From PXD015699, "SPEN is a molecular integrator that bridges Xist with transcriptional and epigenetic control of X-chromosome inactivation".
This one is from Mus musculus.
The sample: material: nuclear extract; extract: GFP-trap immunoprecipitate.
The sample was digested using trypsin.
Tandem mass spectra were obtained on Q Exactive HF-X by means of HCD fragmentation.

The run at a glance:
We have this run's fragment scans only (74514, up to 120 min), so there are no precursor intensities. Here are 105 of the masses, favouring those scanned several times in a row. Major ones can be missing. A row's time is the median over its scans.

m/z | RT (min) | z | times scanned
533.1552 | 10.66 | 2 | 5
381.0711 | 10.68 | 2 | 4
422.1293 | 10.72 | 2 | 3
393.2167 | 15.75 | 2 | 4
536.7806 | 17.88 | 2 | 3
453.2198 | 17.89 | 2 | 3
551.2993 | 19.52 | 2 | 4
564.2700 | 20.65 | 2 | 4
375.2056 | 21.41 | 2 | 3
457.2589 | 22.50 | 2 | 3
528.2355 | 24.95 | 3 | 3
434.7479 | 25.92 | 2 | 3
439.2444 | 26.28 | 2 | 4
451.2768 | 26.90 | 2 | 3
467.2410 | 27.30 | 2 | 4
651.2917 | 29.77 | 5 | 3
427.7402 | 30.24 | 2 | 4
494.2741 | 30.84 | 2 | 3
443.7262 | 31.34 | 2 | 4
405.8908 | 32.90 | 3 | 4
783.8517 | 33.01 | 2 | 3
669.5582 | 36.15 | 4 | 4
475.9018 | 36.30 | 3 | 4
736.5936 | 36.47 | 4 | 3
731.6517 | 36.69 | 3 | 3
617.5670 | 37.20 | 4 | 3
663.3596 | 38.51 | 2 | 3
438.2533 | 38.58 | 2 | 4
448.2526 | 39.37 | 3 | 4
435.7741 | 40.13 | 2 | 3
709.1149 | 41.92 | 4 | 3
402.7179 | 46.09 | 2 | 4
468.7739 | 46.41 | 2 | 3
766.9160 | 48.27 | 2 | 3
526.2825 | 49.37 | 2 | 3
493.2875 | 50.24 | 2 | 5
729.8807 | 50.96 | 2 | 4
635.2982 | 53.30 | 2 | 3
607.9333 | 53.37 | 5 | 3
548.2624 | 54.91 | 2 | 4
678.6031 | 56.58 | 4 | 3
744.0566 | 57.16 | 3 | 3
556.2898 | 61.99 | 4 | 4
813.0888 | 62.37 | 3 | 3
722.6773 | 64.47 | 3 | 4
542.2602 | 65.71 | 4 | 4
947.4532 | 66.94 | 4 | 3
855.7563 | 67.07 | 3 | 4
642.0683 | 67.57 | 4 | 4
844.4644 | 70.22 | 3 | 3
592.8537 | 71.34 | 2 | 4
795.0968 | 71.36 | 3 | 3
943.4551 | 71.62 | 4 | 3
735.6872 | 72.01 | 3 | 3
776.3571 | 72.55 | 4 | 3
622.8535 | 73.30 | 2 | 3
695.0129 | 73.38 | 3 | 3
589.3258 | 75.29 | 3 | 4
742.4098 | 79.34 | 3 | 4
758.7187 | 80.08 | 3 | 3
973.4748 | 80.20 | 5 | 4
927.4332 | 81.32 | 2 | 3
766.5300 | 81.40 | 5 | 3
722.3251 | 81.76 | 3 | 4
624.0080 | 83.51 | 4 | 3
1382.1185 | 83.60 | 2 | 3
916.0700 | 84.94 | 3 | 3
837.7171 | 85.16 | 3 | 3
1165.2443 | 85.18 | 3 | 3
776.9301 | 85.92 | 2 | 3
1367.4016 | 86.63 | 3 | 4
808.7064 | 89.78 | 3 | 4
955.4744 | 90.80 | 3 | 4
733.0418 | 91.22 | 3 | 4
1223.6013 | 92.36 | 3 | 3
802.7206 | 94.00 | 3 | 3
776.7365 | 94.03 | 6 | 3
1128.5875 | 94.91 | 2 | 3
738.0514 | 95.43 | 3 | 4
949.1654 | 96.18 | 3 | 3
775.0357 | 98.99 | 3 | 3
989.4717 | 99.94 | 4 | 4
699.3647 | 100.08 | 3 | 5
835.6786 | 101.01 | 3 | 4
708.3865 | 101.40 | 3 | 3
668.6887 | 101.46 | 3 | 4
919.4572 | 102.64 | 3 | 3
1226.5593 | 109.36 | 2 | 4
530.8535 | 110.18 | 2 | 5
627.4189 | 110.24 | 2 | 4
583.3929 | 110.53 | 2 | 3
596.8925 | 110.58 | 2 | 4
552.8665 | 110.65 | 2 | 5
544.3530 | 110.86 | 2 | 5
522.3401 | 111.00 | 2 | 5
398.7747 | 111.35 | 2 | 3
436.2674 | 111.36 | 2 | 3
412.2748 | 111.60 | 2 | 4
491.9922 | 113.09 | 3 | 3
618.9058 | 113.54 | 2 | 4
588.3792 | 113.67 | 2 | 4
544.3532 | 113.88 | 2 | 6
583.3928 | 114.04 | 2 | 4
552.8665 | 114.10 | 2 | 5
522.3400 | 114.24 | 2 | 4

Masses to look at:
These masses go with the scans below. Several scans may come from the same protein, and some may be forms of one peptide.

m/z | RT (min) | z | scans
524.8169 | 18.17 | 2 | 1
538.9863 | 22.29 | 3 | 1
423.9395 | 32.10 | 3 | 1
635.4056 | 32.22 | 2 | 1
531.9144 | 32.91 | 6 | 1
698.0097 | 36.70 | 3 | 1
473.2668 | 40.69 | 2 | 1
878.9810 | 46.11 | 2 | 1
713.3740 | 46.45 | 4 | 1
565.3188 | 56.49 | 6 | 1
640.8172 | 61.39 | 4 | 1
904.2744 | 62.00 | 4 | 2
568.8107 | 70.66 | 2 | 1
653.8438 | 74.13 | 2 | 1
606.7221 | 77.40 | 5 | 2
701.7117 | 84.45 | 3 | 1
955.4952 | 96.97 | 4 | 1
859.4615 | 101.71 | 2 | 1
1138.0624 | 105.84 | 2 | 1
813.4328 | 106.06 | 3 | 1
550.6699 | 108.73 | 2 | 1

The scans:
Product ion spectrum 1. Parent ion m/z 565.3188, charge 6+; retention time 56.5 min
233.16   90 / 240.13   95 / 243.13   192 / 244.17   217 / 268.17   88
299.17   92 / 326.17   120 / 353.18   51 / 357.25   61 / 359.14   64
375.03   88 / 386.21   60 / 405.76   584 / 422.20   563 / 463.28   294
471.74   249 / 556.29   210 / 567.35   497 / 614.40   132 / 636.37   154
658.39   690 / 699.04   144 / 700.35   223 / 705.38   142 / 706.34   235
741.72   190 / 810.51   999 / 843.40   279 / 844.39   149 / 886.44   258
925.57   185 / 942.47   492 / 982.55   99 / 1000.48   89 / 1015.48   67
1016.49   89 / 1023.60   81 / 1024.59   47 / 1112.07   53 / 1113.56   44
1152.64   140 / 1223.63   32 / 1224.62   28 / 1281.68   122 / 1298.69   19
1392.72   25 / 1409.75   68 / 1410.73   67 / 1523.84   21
Sequence: KGYEEVHVPALKPKPFGSEEQLLPVEKLPK
How sure: 90%
Peak annotations: y2+ at 244.17, VPA internal at 268.17, PVE internal at 326.17, y3+ at 357.25, y7++ at 405.76, b7++ at 422.20, b8++ at 471.74, PVEKL internal at 567.35, b6+ at 706.34, b20+++ at 741.72, y7+ at 810.51, b7+ at 843.40, b8+ at 942.47, b20++ at 1112.07, b11+ at 1223.63

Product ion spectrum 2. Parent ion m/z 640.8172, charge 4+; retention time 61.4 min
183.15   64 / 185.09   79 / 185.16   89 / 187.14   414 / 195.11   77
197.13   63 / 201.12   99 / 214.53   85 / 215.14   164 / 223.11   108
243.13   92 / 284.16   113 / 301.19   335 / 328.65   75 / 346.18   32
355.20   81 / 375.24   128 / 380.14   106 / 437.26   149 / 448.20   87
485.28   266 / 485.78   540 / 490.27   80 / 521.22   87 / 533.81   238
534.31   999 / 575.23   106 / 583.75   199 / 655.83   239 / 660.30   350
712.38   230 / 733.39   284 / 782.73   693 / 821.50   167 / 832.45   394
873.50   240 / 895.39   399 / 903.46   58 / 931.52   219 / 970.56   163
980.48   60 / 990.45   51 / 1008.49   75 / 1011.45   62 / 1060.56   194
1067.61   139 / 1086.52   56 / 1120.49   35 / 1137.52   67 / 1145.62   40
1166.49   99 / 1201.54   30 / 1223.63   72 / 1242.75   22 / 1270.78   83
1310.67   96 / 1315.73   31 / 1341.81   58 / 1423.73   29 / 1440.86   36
Sequence: FCNRYPNIELSYEVVDKDSIR
How sure: 99%
Peak annotations: y3+ at 375.24, SYE internal at 380.14, b7++ at 448.20, y4+ at 490.27, b4+ at 521.22, y11++ at 655.83, y12++ at 712.38, y6+ at 733.39, y7+ at 832.45, b7+ at 895.39, y8+ at 931.52, y9+ at 1060.56, b9-NH3+ at 1120.49, b9+ at 1137.52, y10+ at 1223.63, y11+ at 1310.67, y12+ at 1423.73

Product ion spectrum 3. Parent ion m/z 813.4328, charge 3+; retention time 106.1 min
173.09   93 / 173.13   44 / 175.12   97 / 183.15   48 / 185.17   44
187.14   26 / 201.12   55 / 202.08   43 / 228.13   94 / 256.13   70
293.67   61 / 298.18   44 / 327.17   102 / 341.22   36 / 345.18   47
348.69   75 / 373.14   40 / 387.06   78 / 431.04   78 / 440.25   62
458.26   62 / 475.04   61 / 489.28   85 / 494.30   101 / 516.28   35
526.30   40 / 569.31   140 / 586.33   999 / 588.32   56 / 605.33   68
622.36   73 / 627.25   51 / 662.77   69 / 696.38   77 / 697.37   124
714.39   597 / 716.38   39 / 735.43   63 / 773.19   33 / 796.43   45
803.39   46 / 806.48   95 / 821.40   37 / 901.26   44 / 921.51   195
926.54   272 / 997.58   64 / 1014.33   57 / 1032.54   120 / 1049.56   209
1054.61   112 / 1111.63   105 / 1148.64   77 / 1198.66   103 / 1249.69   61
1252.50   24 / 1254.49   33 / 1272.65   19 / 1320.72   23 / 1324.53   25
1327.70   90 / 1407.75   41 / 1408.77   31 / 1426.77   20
Sequence: TATALFESPLSATVQDALQSFLK
How sure: 99%
Peak annotations: b2+ at 173.09, b3-H2O+ at 256.13, SPL internal at 298.18, b4-H2O+ at 327.17, b4+ at 345.18, b5-H2O+ at 440.25, b5+ at 458.26, y4+ at 494.30, y9-H2O++ at 516.28, b6+ at 605.33, y5+ at 622.36, b8-H2O+ at 803.39, y7+ at 806.48, b8+ at 821.40, y8+ at 921.51, y9-NH3+ at 1032.54, y9+ at 1049.56, y10+ at 1148.64, y11+ at 1249.69, b13-H2O+ at 1272.65, y12+ at 1320.72, y13+ at 1407.75

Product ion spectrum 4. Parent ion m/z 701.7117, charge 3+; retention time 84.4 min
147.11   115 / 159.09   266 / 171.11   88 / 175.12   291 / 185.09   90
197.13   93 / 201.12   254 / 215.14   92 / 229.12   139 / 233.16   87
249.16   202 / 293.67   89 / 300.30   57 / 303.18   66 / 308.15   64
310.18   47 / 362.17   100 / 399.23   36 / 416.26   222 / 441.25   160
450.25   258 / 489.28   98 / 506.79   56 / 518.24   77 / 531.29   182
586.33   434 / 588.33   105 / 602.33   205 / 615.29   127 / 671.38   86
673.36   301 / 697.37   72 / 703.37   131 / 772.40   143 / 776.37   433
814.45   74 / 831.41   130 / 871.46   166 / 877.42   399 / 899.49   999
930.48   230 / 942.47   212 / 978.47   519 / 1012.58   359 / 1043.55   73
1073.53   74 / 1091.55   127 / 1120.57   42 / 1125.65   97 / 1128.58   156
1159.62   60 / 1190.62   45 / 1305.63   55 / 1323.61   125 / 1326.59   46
Sequence: QTRLTAIDILTTCAADIQR
How sure: 99%
Peak annotations: y1+ at 175.12, LT-H2O internal at 197.13, ID-CO internal at 201.12, LT internal at 215.14, ID internal at 229.12, y2+ at 303.18, y3+ at 416.26, b8-H2O++ at 441.25, b8++ at 450.25, b9++ at 506.79, y4+ at 531.29, y5+ at 602.33, b6+ at 671.38, y6+ at 673.36, y7+ at 776.37, y8+ at 877.42, b8+ at 899.49, y9+ at 978.47, b9+ at 1012.58, y10-H2O+ at 1073.53, y10+ at 1091.55, b10+ at 1125.65
Probable co-eluting peptide: GIIDLTNMPPTILVPHAGGTSTPPMDR (4+, m/z 701.11): b2+ at 171.11, b4+ at 399.23, y4+ at 518.24, y5+ at 615.29, y13+ at 1323.61

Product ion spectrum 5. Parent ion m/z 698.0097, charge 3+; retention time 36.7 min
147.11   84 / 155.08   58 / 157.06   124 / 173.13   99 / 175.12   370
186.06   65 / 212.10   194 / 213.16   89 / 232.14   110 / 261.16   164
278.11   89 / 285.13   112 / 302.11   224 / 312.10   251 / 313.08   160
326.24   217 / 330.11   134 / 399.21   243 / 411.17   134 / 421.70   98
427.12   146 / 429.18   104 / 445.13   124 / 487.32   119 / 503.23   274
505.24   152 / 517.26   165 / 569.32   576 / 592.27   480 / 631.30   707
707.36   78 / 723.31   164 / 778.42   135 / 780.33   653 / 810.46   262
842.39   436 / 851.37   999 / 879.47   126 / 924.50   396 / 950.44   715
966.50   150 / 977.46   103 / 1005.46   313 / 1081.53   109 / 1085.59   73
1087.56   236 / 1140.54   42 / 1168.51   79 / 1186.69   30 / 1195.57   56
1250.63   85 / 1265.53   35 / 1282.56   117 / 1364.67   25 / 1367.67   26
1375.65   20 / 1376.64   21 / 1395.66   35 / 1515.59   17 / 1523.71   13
Sequence: RMTQNPNYYNLQGISHR
How sure: 99%
Peak annotations: y1+ at 175.12, NP internal at 212.10, NY internal at 278.11, y3+ at 399.21, b7++ at 421.70, b8++ at 503.23, b4+ at 517.26, y5+ at 569.32, b5+ at 631.30, y7+ at 810.46, b7+ at 842.39, y8+ at 924.50, a8+ at 977.46, b8+ at 1005.46, y9+ at 1087.56, b9+ at 1168.51, y10+ at 1250.63, b10-NH3+ at 1265.53, b10+ at 1282.56, y11+ at 1364.67, b11+ at 1395.66, b12+ at 1523.71

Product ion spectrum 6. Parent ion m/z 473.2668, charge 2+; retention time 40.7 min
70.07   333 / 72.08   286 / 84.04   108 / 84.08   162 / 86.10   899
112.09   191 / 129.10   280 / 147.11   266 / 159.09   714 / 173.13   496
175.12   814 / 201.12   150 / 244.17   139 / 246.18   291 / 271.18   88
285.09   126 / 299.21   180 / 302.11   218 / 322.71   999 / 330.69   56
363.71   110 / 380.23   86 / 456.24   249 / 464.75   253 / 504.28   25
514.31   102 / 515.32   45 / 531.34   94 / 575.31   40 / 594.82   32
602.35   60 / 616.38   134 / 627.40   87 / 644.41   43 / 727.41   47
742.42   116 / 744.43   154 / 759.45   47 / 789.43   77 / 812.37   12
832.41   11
Sequence: WDILSRR
How sure: 95%
Peak annotations: imm L/I at 86.10, imm R-NH3 at 112.09, imm W at 159.09, LS-CO internal at 173.13, y1+ at 175.12, LS internal at 201.12, b2+ at 302.11, y5++ at 322.71, y6++ at 380.23, prec-NH3++ at 464.75, y4-NH3+ at 514.31, y4+ at 531.34, y5-NH3+ at 627.40, y6-NH3+ at 742.42, y6+ at 759.45

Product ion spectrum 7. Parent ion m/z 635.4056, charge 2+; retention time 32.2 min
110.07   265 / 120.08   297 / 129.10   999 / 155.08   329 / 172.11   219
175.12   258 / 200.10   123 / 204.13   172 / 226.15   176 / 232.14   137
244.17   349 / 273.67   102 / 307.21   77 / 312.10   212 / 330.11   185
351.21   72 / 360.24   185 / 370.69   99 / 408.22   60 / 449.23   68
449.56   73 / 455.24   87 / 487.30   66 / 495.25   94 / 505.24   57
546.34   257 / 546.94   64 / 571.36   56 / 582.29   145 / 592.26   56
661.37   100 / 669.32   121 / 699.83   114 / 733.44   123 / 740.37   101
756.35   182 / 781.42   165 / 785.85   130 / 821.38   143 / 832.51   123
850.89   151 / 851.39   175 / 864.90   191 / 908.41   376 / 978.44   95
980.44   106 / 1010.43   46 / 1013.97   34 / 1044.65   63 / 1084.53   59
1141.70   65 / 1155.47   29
Sequence: KPVIVFVPSRK
How sure: 90%
Peak annotations: imm F at 120.08, y1-H2O+ at 129.10, b2+ at 226.15, b3-H2O+ at 307.21, y4+ at 487.30, y10++ at 571.36, y6+ at 733.44, y7+ at 832.51, y9+ at 1044.65, y10+ at 1141.70
Probable co-eluting peptide: KEEAKLPQQSHSAFGAASSSSGFGK (4+, m/z 634.82): y2+ at 204.13, y4+ at 408.22, y5+ at 495.25, y6+ at 582.29, y7+ at 669.32, y8+ at 756.35

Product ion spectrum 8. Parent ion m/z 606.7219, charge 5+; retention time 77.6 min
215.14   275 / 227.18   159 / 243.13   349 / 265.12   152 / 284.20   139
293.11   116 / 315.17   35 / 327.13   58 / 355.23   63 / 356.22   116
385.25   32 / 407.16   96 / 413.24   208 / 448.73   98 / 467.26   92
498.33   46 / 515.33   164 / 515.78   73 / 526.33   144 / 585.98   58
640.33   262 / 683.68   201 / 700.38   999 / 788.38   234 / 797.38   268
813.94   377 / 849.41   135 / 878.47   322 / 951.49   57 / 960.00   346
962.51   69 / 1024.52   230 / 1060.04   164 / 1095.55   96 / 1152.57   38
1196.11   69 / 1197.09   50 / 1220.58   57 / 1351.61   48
Sequence: GLIEIISNAAEYENIPIRHHEDNLLR
How sure: 99%
Peak annotations: IE-CO internal at 215.14, LI internal at 227.18, IE internal at 243.13, EY-CO internal at 265.12, b3+ at 284.20, EY internal at 293.11, ISN internal at 315.17, LIE internal at 356.22, a4+ at 385.25, YEN internal at 407.16, b4+ at 413.24, y7++ at 448.73, y11+++ at 467.26, a5+ at 498.33, y4+ at 515.33, b5+ at 526.33, y14+++ at 585.98, y15+++ at 640.33, y11++ at 700.38, y13++ at 813.94, y14++ at 878.47, y15-NH3++ at 951.49, y15++ at 960.00, y16++ at 1024.52, y17++ at 1060.04, y18++ at 1095.55, y19++ at 1152.57, y20++ at 1196.11

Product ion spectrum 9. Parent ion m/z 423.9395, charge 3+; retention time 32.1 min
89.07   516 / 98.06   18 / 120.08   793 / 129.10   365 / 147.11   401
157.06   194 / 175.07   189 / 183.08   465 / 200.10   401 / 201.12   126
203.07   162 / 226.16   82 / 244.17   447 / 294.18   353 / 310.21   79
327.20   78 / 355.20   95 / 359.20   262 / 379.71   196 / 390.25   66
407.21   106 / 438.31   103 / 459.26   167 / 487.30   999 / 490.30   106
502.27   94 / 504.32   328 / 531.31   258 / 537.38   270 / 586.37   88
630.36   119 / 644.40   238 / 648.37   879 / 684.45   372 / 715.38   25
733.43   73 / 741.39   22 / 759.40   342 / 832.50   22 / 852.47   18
Same neutral mass as scan 7, at another charge and at about the same time. The peaks in common include that scan's b2+, y4+, y6+ and y7+.
Sequence: KPVIVFVPSRK
How sure: 99%
Peak annotations: imm F at 120.08, y1-H2O+ at 129.10, y1+ at 147.11, b2+ at 226.16, PVI internal at 310.21, y3+ at 390.25, b4+ at 438.31, y4+ at 487.30, b5+ at 537.38, y5+ at 586.37, b6+ at 684.45, y6+ at 733.43, y7+ at 832.50

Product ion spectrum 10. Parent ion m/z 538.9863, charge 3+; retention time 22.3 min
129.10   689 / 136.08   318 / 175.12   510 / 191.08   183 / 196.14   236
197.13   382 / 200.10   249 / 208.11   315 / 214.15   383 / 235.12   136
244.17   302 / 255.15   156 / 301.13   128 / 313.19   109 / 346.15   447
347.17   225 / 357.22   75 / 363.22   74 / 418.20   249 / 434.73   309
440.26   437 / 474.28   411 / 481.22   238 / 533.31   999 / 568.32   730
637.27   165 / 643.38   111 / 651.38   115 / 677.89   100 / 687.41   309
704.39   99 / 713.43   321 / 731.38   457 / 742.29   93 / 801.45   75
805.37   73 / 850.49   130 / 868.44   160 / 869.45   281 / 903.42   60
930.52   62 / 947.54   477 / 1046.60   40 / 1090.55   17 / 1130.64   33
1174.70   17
Sequence: QLAQKVPHKLNNPK
How sure: 99%
Peak annotations: y1-H2O+ at 129.10, a2+ at 214.15, y2+ at 244.17, b3+ at 313.19, y6++ at 357.22, PHK internal at 363.22, y8++ at 474.28, prec-NH3+++ at 533.31, y11-NH3++ at 643.38, b6-NH3+ at 651.38, b12-NH3++ at 677.89, y12++ at 687.41, PHKLNN internal at 704.39, y6+ at 713.43, y7+ at 850.49, y8-NH3+ at 930.52, y8+ at 947.54, y9+ at 1046.60, y10+ at 1174.70

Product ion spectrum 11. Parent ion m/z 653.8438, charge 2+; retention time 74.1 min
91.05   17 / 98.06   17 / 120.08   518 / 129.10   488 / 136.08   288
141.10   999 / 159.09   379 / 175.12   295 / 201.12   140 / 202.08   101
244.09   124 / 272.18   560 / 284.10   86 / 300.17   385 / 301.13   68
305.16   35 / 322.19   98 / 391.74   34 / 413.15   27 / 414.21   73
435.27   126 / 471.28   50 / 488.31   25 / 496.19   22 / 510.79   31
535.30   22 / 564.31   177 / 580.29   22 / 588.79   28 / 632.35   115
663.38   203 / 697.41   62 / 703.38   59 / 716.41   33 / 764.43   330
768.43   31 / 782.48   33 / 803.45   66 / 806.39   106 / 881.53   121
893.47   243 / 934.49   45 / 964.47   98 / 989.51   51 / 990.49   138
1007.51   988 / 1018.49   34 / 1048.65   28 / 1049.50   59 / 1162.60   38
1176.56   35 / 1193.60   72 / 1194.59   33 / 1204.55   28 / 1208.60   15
Sequence: LWNETVELFR
How sure: 99%
Peak annotations: imm F at 120.08, imm W at 159.09, y1+ at 175.12, TV internal at 201.12, NE internal at 244.09, a2+ at 272.18, b2+ at 300.17, WN internal at 301.13, y2-NH3+ at 305.16, y2+ at 322.19, b3+ at 414.21, y3+ at 435.27, y4+ at 564.31, y9-NH3++ at 588.79, y5+ at 663.38, y6+ at 764.43, y7+ at 893.47, y8-H2O+ at 989.51, y8-NH3+ at 990.49, y8+ at 1007.51, y9-NH3+ at 1176.56, y9+ at 1193.60

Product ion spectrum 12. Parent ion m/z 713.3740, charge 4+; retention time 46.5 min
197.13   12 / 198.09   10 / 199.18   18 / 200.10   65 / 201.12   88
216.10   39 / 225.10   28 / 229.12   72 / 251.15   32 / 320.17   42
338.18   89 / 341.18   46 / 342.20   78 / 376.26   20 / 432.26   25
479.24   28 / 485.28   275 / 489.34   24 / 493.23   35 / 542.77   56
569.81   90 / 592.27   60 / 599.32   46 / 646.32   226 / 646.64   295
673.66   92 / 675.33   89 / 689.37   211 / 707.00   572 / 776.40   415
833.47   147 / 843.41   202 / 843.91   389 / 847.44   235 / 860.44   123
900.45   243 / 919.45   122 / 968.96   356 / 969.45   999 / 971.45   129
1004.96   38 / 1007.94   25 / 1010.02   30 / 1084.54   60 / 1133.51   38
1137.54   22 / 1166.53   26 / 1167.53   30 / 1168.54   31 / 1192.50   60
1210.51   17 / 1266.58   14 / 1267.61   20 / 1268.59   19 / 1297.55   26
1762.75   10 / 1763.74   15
Sequence: no peptide assigned

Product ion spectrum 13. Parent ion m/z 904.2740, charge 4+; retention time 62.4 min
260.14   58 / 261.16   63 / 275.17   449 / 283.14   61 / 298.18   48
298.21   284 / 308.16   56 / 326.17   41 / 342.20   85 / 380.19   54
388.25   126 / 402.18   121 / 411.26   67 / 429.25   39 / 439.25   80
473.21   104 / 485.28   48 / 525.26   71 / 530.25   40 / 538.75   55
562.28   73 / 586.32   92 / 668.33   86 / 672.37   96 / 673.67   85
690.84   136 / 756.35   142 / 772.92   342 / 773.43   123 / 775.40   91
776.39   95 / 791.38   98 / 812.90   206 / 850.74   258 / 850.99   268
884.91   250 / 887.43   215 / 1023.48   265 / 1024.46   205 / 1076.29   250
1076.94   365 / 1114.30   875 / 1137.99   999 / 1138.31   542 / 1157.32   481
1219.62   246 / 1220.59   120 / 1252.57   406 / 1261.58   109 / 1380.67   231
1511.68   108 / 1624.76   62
Sequence: no confident match

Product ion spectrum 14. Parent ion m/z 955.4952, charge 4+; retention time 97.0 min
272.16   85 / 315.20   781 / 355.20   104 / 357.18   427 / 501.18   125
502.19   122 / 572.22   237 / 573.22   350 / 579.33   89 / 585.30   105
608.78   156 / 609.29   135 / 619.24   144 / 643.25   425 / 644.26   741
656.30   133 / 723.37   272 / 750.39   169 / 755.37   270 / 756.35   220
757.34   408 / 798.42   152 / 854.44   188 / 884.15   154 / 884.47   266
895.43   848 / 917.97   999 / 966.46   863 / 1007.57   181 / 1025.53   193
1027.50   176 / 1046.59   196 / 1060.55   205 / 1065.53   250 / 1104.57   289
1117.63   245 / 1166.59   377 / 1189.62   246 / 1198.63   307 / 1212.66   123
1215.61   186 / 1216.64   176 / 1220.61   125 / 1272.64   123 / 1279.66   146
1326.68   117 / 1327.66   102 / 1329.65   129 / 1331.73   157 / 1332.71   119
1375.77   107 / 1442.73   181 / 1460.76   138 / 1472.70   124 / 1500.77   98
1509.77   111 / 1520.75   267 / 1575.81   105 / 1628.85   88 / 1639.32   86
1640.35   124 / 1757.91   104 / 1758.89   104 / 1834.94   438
Sequence: NIEMTQEDVRLIGLSATLPNYEDVATFLRVDPAK
How sure: 90%
Peak annotations: y3+ at 315.20, b3+ at 357.18, b10++ at 608.78, PNYED internal at 619.24, b13++ at 750.39, b14-NH3++ at 798.42, y16++ at 917.97, y9+ at 1046.59, y19++ at 1060.55, y10+ at 1117.63, b11+ at 1329.65, y12+ at 1331.73, b12+ at 1442.73, y13+ at 1460.76, y16+ at 1834.94

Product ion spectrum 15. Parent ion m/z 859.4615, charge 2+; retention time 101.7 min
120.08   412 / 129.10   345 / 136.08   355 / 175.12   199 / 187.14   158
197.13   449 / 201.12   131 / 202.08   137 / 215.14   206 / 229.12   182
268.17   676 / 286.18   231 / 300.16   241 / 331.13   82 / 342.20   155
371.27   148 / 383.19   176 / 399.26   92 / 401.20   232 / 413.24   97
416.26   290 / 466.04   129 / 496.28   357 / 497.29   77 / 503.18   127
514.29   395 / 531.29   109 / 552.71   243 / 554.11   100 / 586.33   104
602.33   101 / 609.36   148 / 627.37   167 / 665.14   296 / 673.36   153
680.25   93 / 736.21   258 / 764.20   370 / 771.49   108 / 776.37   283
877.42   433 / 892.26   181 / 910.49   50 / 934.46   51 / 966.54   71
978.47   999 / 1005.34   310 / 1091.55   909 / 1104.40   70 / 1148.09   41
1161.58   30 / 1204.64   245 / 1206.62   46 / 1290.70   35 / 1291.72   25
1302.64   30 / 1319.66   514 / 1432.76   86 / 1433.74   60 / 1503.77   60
Relative to scan 4, the neutral mass is about 385.20 Da lighter. The peaks in common include that scan's y3+, y4+, y5+, y6+, y7+, y8+, y9+ and y10+. Moved by the same mass: that scan's b6+ to 286.18 (b3+ here), b8+ to 514.29 (b5+ here), b9+ to 627.37 (b6+ here).
Sequence: LTAIDILTTCAADIQR
How sure: 99%
Peak annotations: y1+ at 175.12, a2+ at 187.14, b2-H2O+ at 197.13, ID-CO internal at 201.12, b2+ at 215.14, ID internal at 229.12, b3-H2O+ at 268.17, b3+ at 286.18, AID internal at 300.16, IDI internal at 342.20, a4+ at 371.27, b4+ at 399.26, TAID internal at 401.20, AIDI internal at 413.24, y3+ at 416.26, b5-H2O+ at 496.28, b5+ at 514.29, y4+ at 531.29, y5+ at 602.33, b6-H2O+ at 609.36, b6+ at 627.37, y6+ at 673.36, y7+ at 776.37, y8+ at 877.42, y9+ at 978.47, y10+ at 1091.55, y11+ at 1204.64, y12+ at 1319.66, y13+ at 1432.76, y14+ at 1503.77

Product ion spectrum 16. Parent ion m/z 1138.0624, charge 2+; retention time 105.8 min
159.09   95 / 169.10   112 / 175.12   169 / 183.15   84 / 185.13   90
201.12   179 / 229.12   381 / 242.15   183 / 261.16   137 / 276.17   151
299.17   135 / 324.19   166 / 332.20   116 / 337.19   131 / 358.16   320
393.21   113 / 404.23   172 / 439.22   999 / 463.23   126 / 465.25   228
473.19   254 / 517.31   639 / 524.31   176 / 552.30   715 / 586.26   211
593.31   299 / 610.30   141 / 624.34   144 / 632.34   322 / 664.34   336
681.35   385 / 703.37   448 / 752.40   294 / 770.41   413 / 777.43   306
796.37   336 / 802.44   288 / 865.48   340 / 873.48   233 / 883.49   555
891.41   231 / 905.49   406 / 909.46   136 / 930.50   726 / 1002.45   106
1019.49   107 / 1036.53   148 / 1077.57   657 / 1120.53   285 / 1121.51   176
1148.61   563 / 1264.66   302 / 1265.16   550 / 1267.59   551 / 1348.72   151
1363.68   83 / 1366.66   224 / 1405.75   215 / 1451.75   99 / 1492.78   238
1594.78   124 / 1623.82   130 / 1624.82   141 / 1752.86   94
Sequence: [Gln->pyro-Glu]-QVLDLEDLVFTQGSHFMANK
How sure: 99%
Peak annotations: y2+ at 261.16, b3+ at 324.19, y3+ at 332.20, DLE internal at 358.16, b4+ at 439.22, y4+ at 463.23, DLED internal at 473.19, a5+ at 524.31, b5+ at 552.30, y5+ at 610.30, b6+ at 681.35, b7+ at 796.37, y8+ at 891.41, b8+ at 909.46, y9-NH3+ at 1002.45, y9+ at 1019.49, y10+ at 1120.53, y11+ at 1267.59, y12+ at 1366.66, y14+ at 1594.78

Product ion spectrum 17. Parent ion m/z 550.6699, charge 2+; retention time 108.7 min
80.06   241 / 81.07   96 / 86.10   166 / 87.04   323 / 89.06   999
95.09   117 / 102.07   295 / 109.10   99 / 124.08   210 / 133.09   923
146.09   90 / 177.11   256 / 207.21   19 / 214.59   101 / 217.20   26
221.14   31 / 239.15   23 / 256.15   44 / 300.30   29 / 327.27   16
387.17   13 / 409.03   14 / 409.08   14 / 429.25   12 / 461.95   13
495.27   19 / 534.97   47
Sequence: no confident match

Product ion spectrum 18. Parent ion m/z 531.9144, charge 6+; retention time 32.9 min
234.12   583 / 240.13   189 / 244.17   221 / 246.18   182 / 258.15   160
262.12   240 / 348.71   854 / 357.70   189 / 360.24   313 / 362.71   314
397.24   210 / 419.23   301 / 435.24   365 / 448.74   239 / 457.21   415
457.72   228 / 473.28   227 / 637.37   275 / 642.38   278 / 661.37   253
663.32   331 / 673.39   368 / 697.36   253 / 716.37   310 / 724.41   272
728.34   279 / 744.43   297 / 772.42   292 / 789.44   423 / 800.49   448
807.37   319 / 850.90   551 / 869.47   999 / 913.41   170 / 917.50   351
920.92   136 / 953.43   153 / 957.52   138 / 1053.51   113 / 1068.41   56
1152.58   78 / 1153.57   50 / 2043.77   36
Sequence: none found

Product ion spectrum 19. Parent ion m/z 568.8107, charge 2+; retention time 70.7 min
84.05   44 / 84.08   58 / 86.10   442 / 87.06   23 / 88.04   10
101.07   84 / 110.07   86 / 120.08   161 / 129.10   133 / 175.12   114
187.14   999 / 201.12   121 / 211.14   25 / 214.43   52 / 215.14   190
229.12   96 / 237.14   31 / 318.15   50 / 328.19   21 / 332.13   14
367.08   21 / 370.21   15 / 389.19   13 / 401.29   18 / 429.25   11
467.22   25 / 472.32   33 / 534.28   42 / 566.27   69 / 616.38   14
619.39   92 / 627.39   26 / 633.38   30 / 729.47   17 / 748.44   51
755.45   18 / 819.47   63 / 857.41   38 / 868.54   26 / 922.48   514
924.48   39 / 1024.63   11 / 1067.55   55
Sequence: TICAEFAILR
How sure: 99%
Peak annotations: imm E-H2O at 84.05, imm L/I at 86.10, imm F at 120.08, y1+ at 175.12, a2+ at 187.14, b2+ at 215.14, b3+ at 318.15, b4+ at 389.19, y3+ at 401.29, y4+ at 472.32, y5+ at 619.39, y6+ at 748.44, y7+ at 819.47, y8+ at 922.48

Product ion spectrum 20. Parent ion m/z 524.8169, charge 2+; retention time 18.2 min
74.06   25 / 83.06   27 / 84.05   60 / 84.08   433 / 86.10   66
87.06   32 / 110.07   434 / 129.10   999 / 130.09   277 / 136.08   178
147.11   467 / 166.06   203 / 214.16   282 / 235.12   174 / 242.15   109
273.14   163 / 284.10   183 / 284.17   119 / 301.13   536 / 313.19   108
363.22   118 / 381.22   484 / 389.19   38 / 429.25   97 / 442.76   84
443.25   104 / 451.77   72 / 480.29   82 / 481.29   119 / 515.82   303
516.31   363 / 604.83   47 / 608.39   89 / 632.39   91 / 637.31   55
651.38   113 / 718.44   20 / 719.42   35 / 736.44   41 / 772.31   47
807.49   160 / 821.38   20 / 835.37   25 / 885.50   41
Against scan 10, this peptide measures about 566.32 Da lighter. Shared peaks include that scan's b3+. Shifted by that mass: that scan's y6+ to 147.11 (y1+ here), y7+ to 284.17 (y2+ here), y8+ to 381.22 (y3+ here), y9+ to 480.29 (y4+ here), y10+ to 608.39 (y5+ here).
Sequence: QLAQKVPHK
How sure: 99%
Peak annotations: imm Q-NH3 at 84.05, imm K-NH3 at 84.08, imm L/I at 86.10, imm H at 110.07, y1-H2O+ at 129.10, y1-NH3+ at 130.09, y1+ at 147.11, a2+ at 214.16, PH internal at 235.12, b2+ at 242.15, y2+ at 284.17, b3+ at 313.19, y3-H2O+ at 363.22, y3+ at 381.22, b8-H2O++ at 442.76, b8-NH3++ at 443.25, b8++ at 451.77, y4+ at 480.29, prec-H2O++ at 515.82, prec-H2O++ isotope at 516.31, y5+ at 608.39, b6-NH3+ at 651.38, y6-NH3+ at 719.42, y6+ at 736.44, y7+ at 807.49, b8-NH3+ at 885.50

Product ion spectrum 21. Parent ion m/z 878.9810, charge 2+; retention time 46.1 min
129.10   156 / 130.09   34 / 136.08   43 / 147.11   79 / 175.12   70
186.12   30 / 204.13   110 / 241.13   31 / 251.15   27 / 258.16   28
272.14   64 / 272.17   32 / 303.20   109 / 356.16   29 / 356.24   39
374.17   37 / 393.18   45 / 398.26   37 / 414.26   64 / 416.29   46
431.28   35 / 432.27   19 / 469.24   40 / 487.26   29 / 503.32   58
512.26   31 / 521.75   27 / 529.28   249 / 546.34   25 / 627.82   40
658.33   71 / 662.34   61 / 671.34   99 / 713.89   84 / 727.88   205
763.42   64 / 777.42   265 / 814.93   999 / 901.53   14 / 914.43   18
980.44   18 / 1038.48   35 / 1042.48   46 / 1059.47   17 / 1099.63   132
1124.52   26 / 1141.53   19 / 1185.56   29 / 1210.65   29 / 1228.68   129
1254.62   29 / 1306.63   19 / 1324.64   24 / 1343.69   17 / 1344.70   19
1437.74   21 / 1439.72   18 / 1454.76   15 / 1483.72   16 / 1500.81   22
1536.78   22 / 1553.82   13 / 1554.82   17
Sequence: TRRDEPTGEVLSLVGK
How sure: 99%
Peak annotations: y1-H2O+ at 129.10, y1-NH3+ at 130.09, y1+ at 147.11, y2-H2O+ at 186.12, y2+ at 204.13, b2-NH3+ at 241.13, b2+ at 258.16, RD internal at 272.14, y3+ at 303.20, b3+ at 414.26, y4+ at 416.29, y5+ at 503.32, b4-NH3+ at 512.26, b9++ at 521.75, b4+ at 529.28, b11++ at 627.82, b5+ at 658.33, b12-H2O++ at 662.34, b12++ at 671.34, b13++ at 727.88, b14++ at 777.42, y9+ at 901.53, b9+ at 1042.48, y11+ at 1099.63, y12+ at 1228.68, b12-NH3+ at 1324.64, y13+ at 1343.69, y13+ isotope at 1344.70, b13-NH3+ at 1437.74, b13+ at 1454.76, b14+ at 1553.82, b14+ isotope at 1554.82

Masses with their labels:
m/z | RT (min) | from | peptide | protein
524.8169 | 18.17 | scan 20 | QLAQKVPHK | Snrnp200
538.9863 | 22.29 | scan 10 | QLAQKVPHKLNNPK | Snrnp200
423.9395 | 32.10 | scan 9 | KPVIVFVPSRK | Snrnp200
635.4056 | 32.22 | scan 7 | KPVIVFVPSRK | Snrnp200
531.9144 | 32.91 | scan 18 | no label | -
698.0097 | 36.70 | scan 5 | RMTQNPNYYNLQGISHR | Snrnp200
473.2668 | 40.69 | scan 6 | WDILSRR | Snrnp200
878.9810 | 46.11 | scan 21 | TRRDEPTGEVLSLVGK | Snrnp200
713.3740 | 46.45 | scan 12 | no label | -
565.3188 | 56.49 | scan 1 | KGYEEVHVPALKPKPFGSEEQLLPVEKLPK | Snrnp200
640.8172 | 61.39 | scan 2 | FCNRYPNIELSYEVVDKDSIR | Snrnp200
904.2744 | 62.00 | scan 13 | no label | -
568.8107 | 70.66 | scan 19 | TICAEFAILR | Snrnp200
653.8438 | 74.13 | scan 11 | LWNETVELFR | Depdc1b
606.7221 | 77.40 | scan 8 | GLIEIISNAAEYENIPIRHHEDNLLR | Snrnp200
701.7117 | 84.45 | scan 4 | QTRLTAIDILTTCAADIQR | Snrnp200
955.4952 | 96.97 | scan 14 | NIEMTQEDVRLIGLSATLPNYEDVATFLRVDPAK | Snrnp200
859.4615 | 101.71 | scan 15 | LTAIDILTTCAADIQR | Snrnp200
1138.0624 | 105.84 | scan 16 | [Gln->pyro-Glu]-QVLDLEDLVFTQGSHFMANK | Snrnp200
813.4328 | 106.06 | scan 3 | TATALFESPLSATVQDALQSFLK | Rmdn3
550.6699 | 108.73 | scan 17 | no label | -

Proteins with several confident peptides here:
- Scans 1, 2, 4, 5, 6, 7, 8, 9, 10, 14, 15, 16, 19, 20 and 21: 14 peptides of U5 small nuclear ribonucleoprotein 200 kDa helicase (Snrnp200, Q6P4T2). These scans cover residues 31-46, 407-426, 440-469, 638-671, 1357-1366, 1432-1438, 1557-1586, 1763-1779, 1844-1883 and 2010-2030 of its 2136 residues.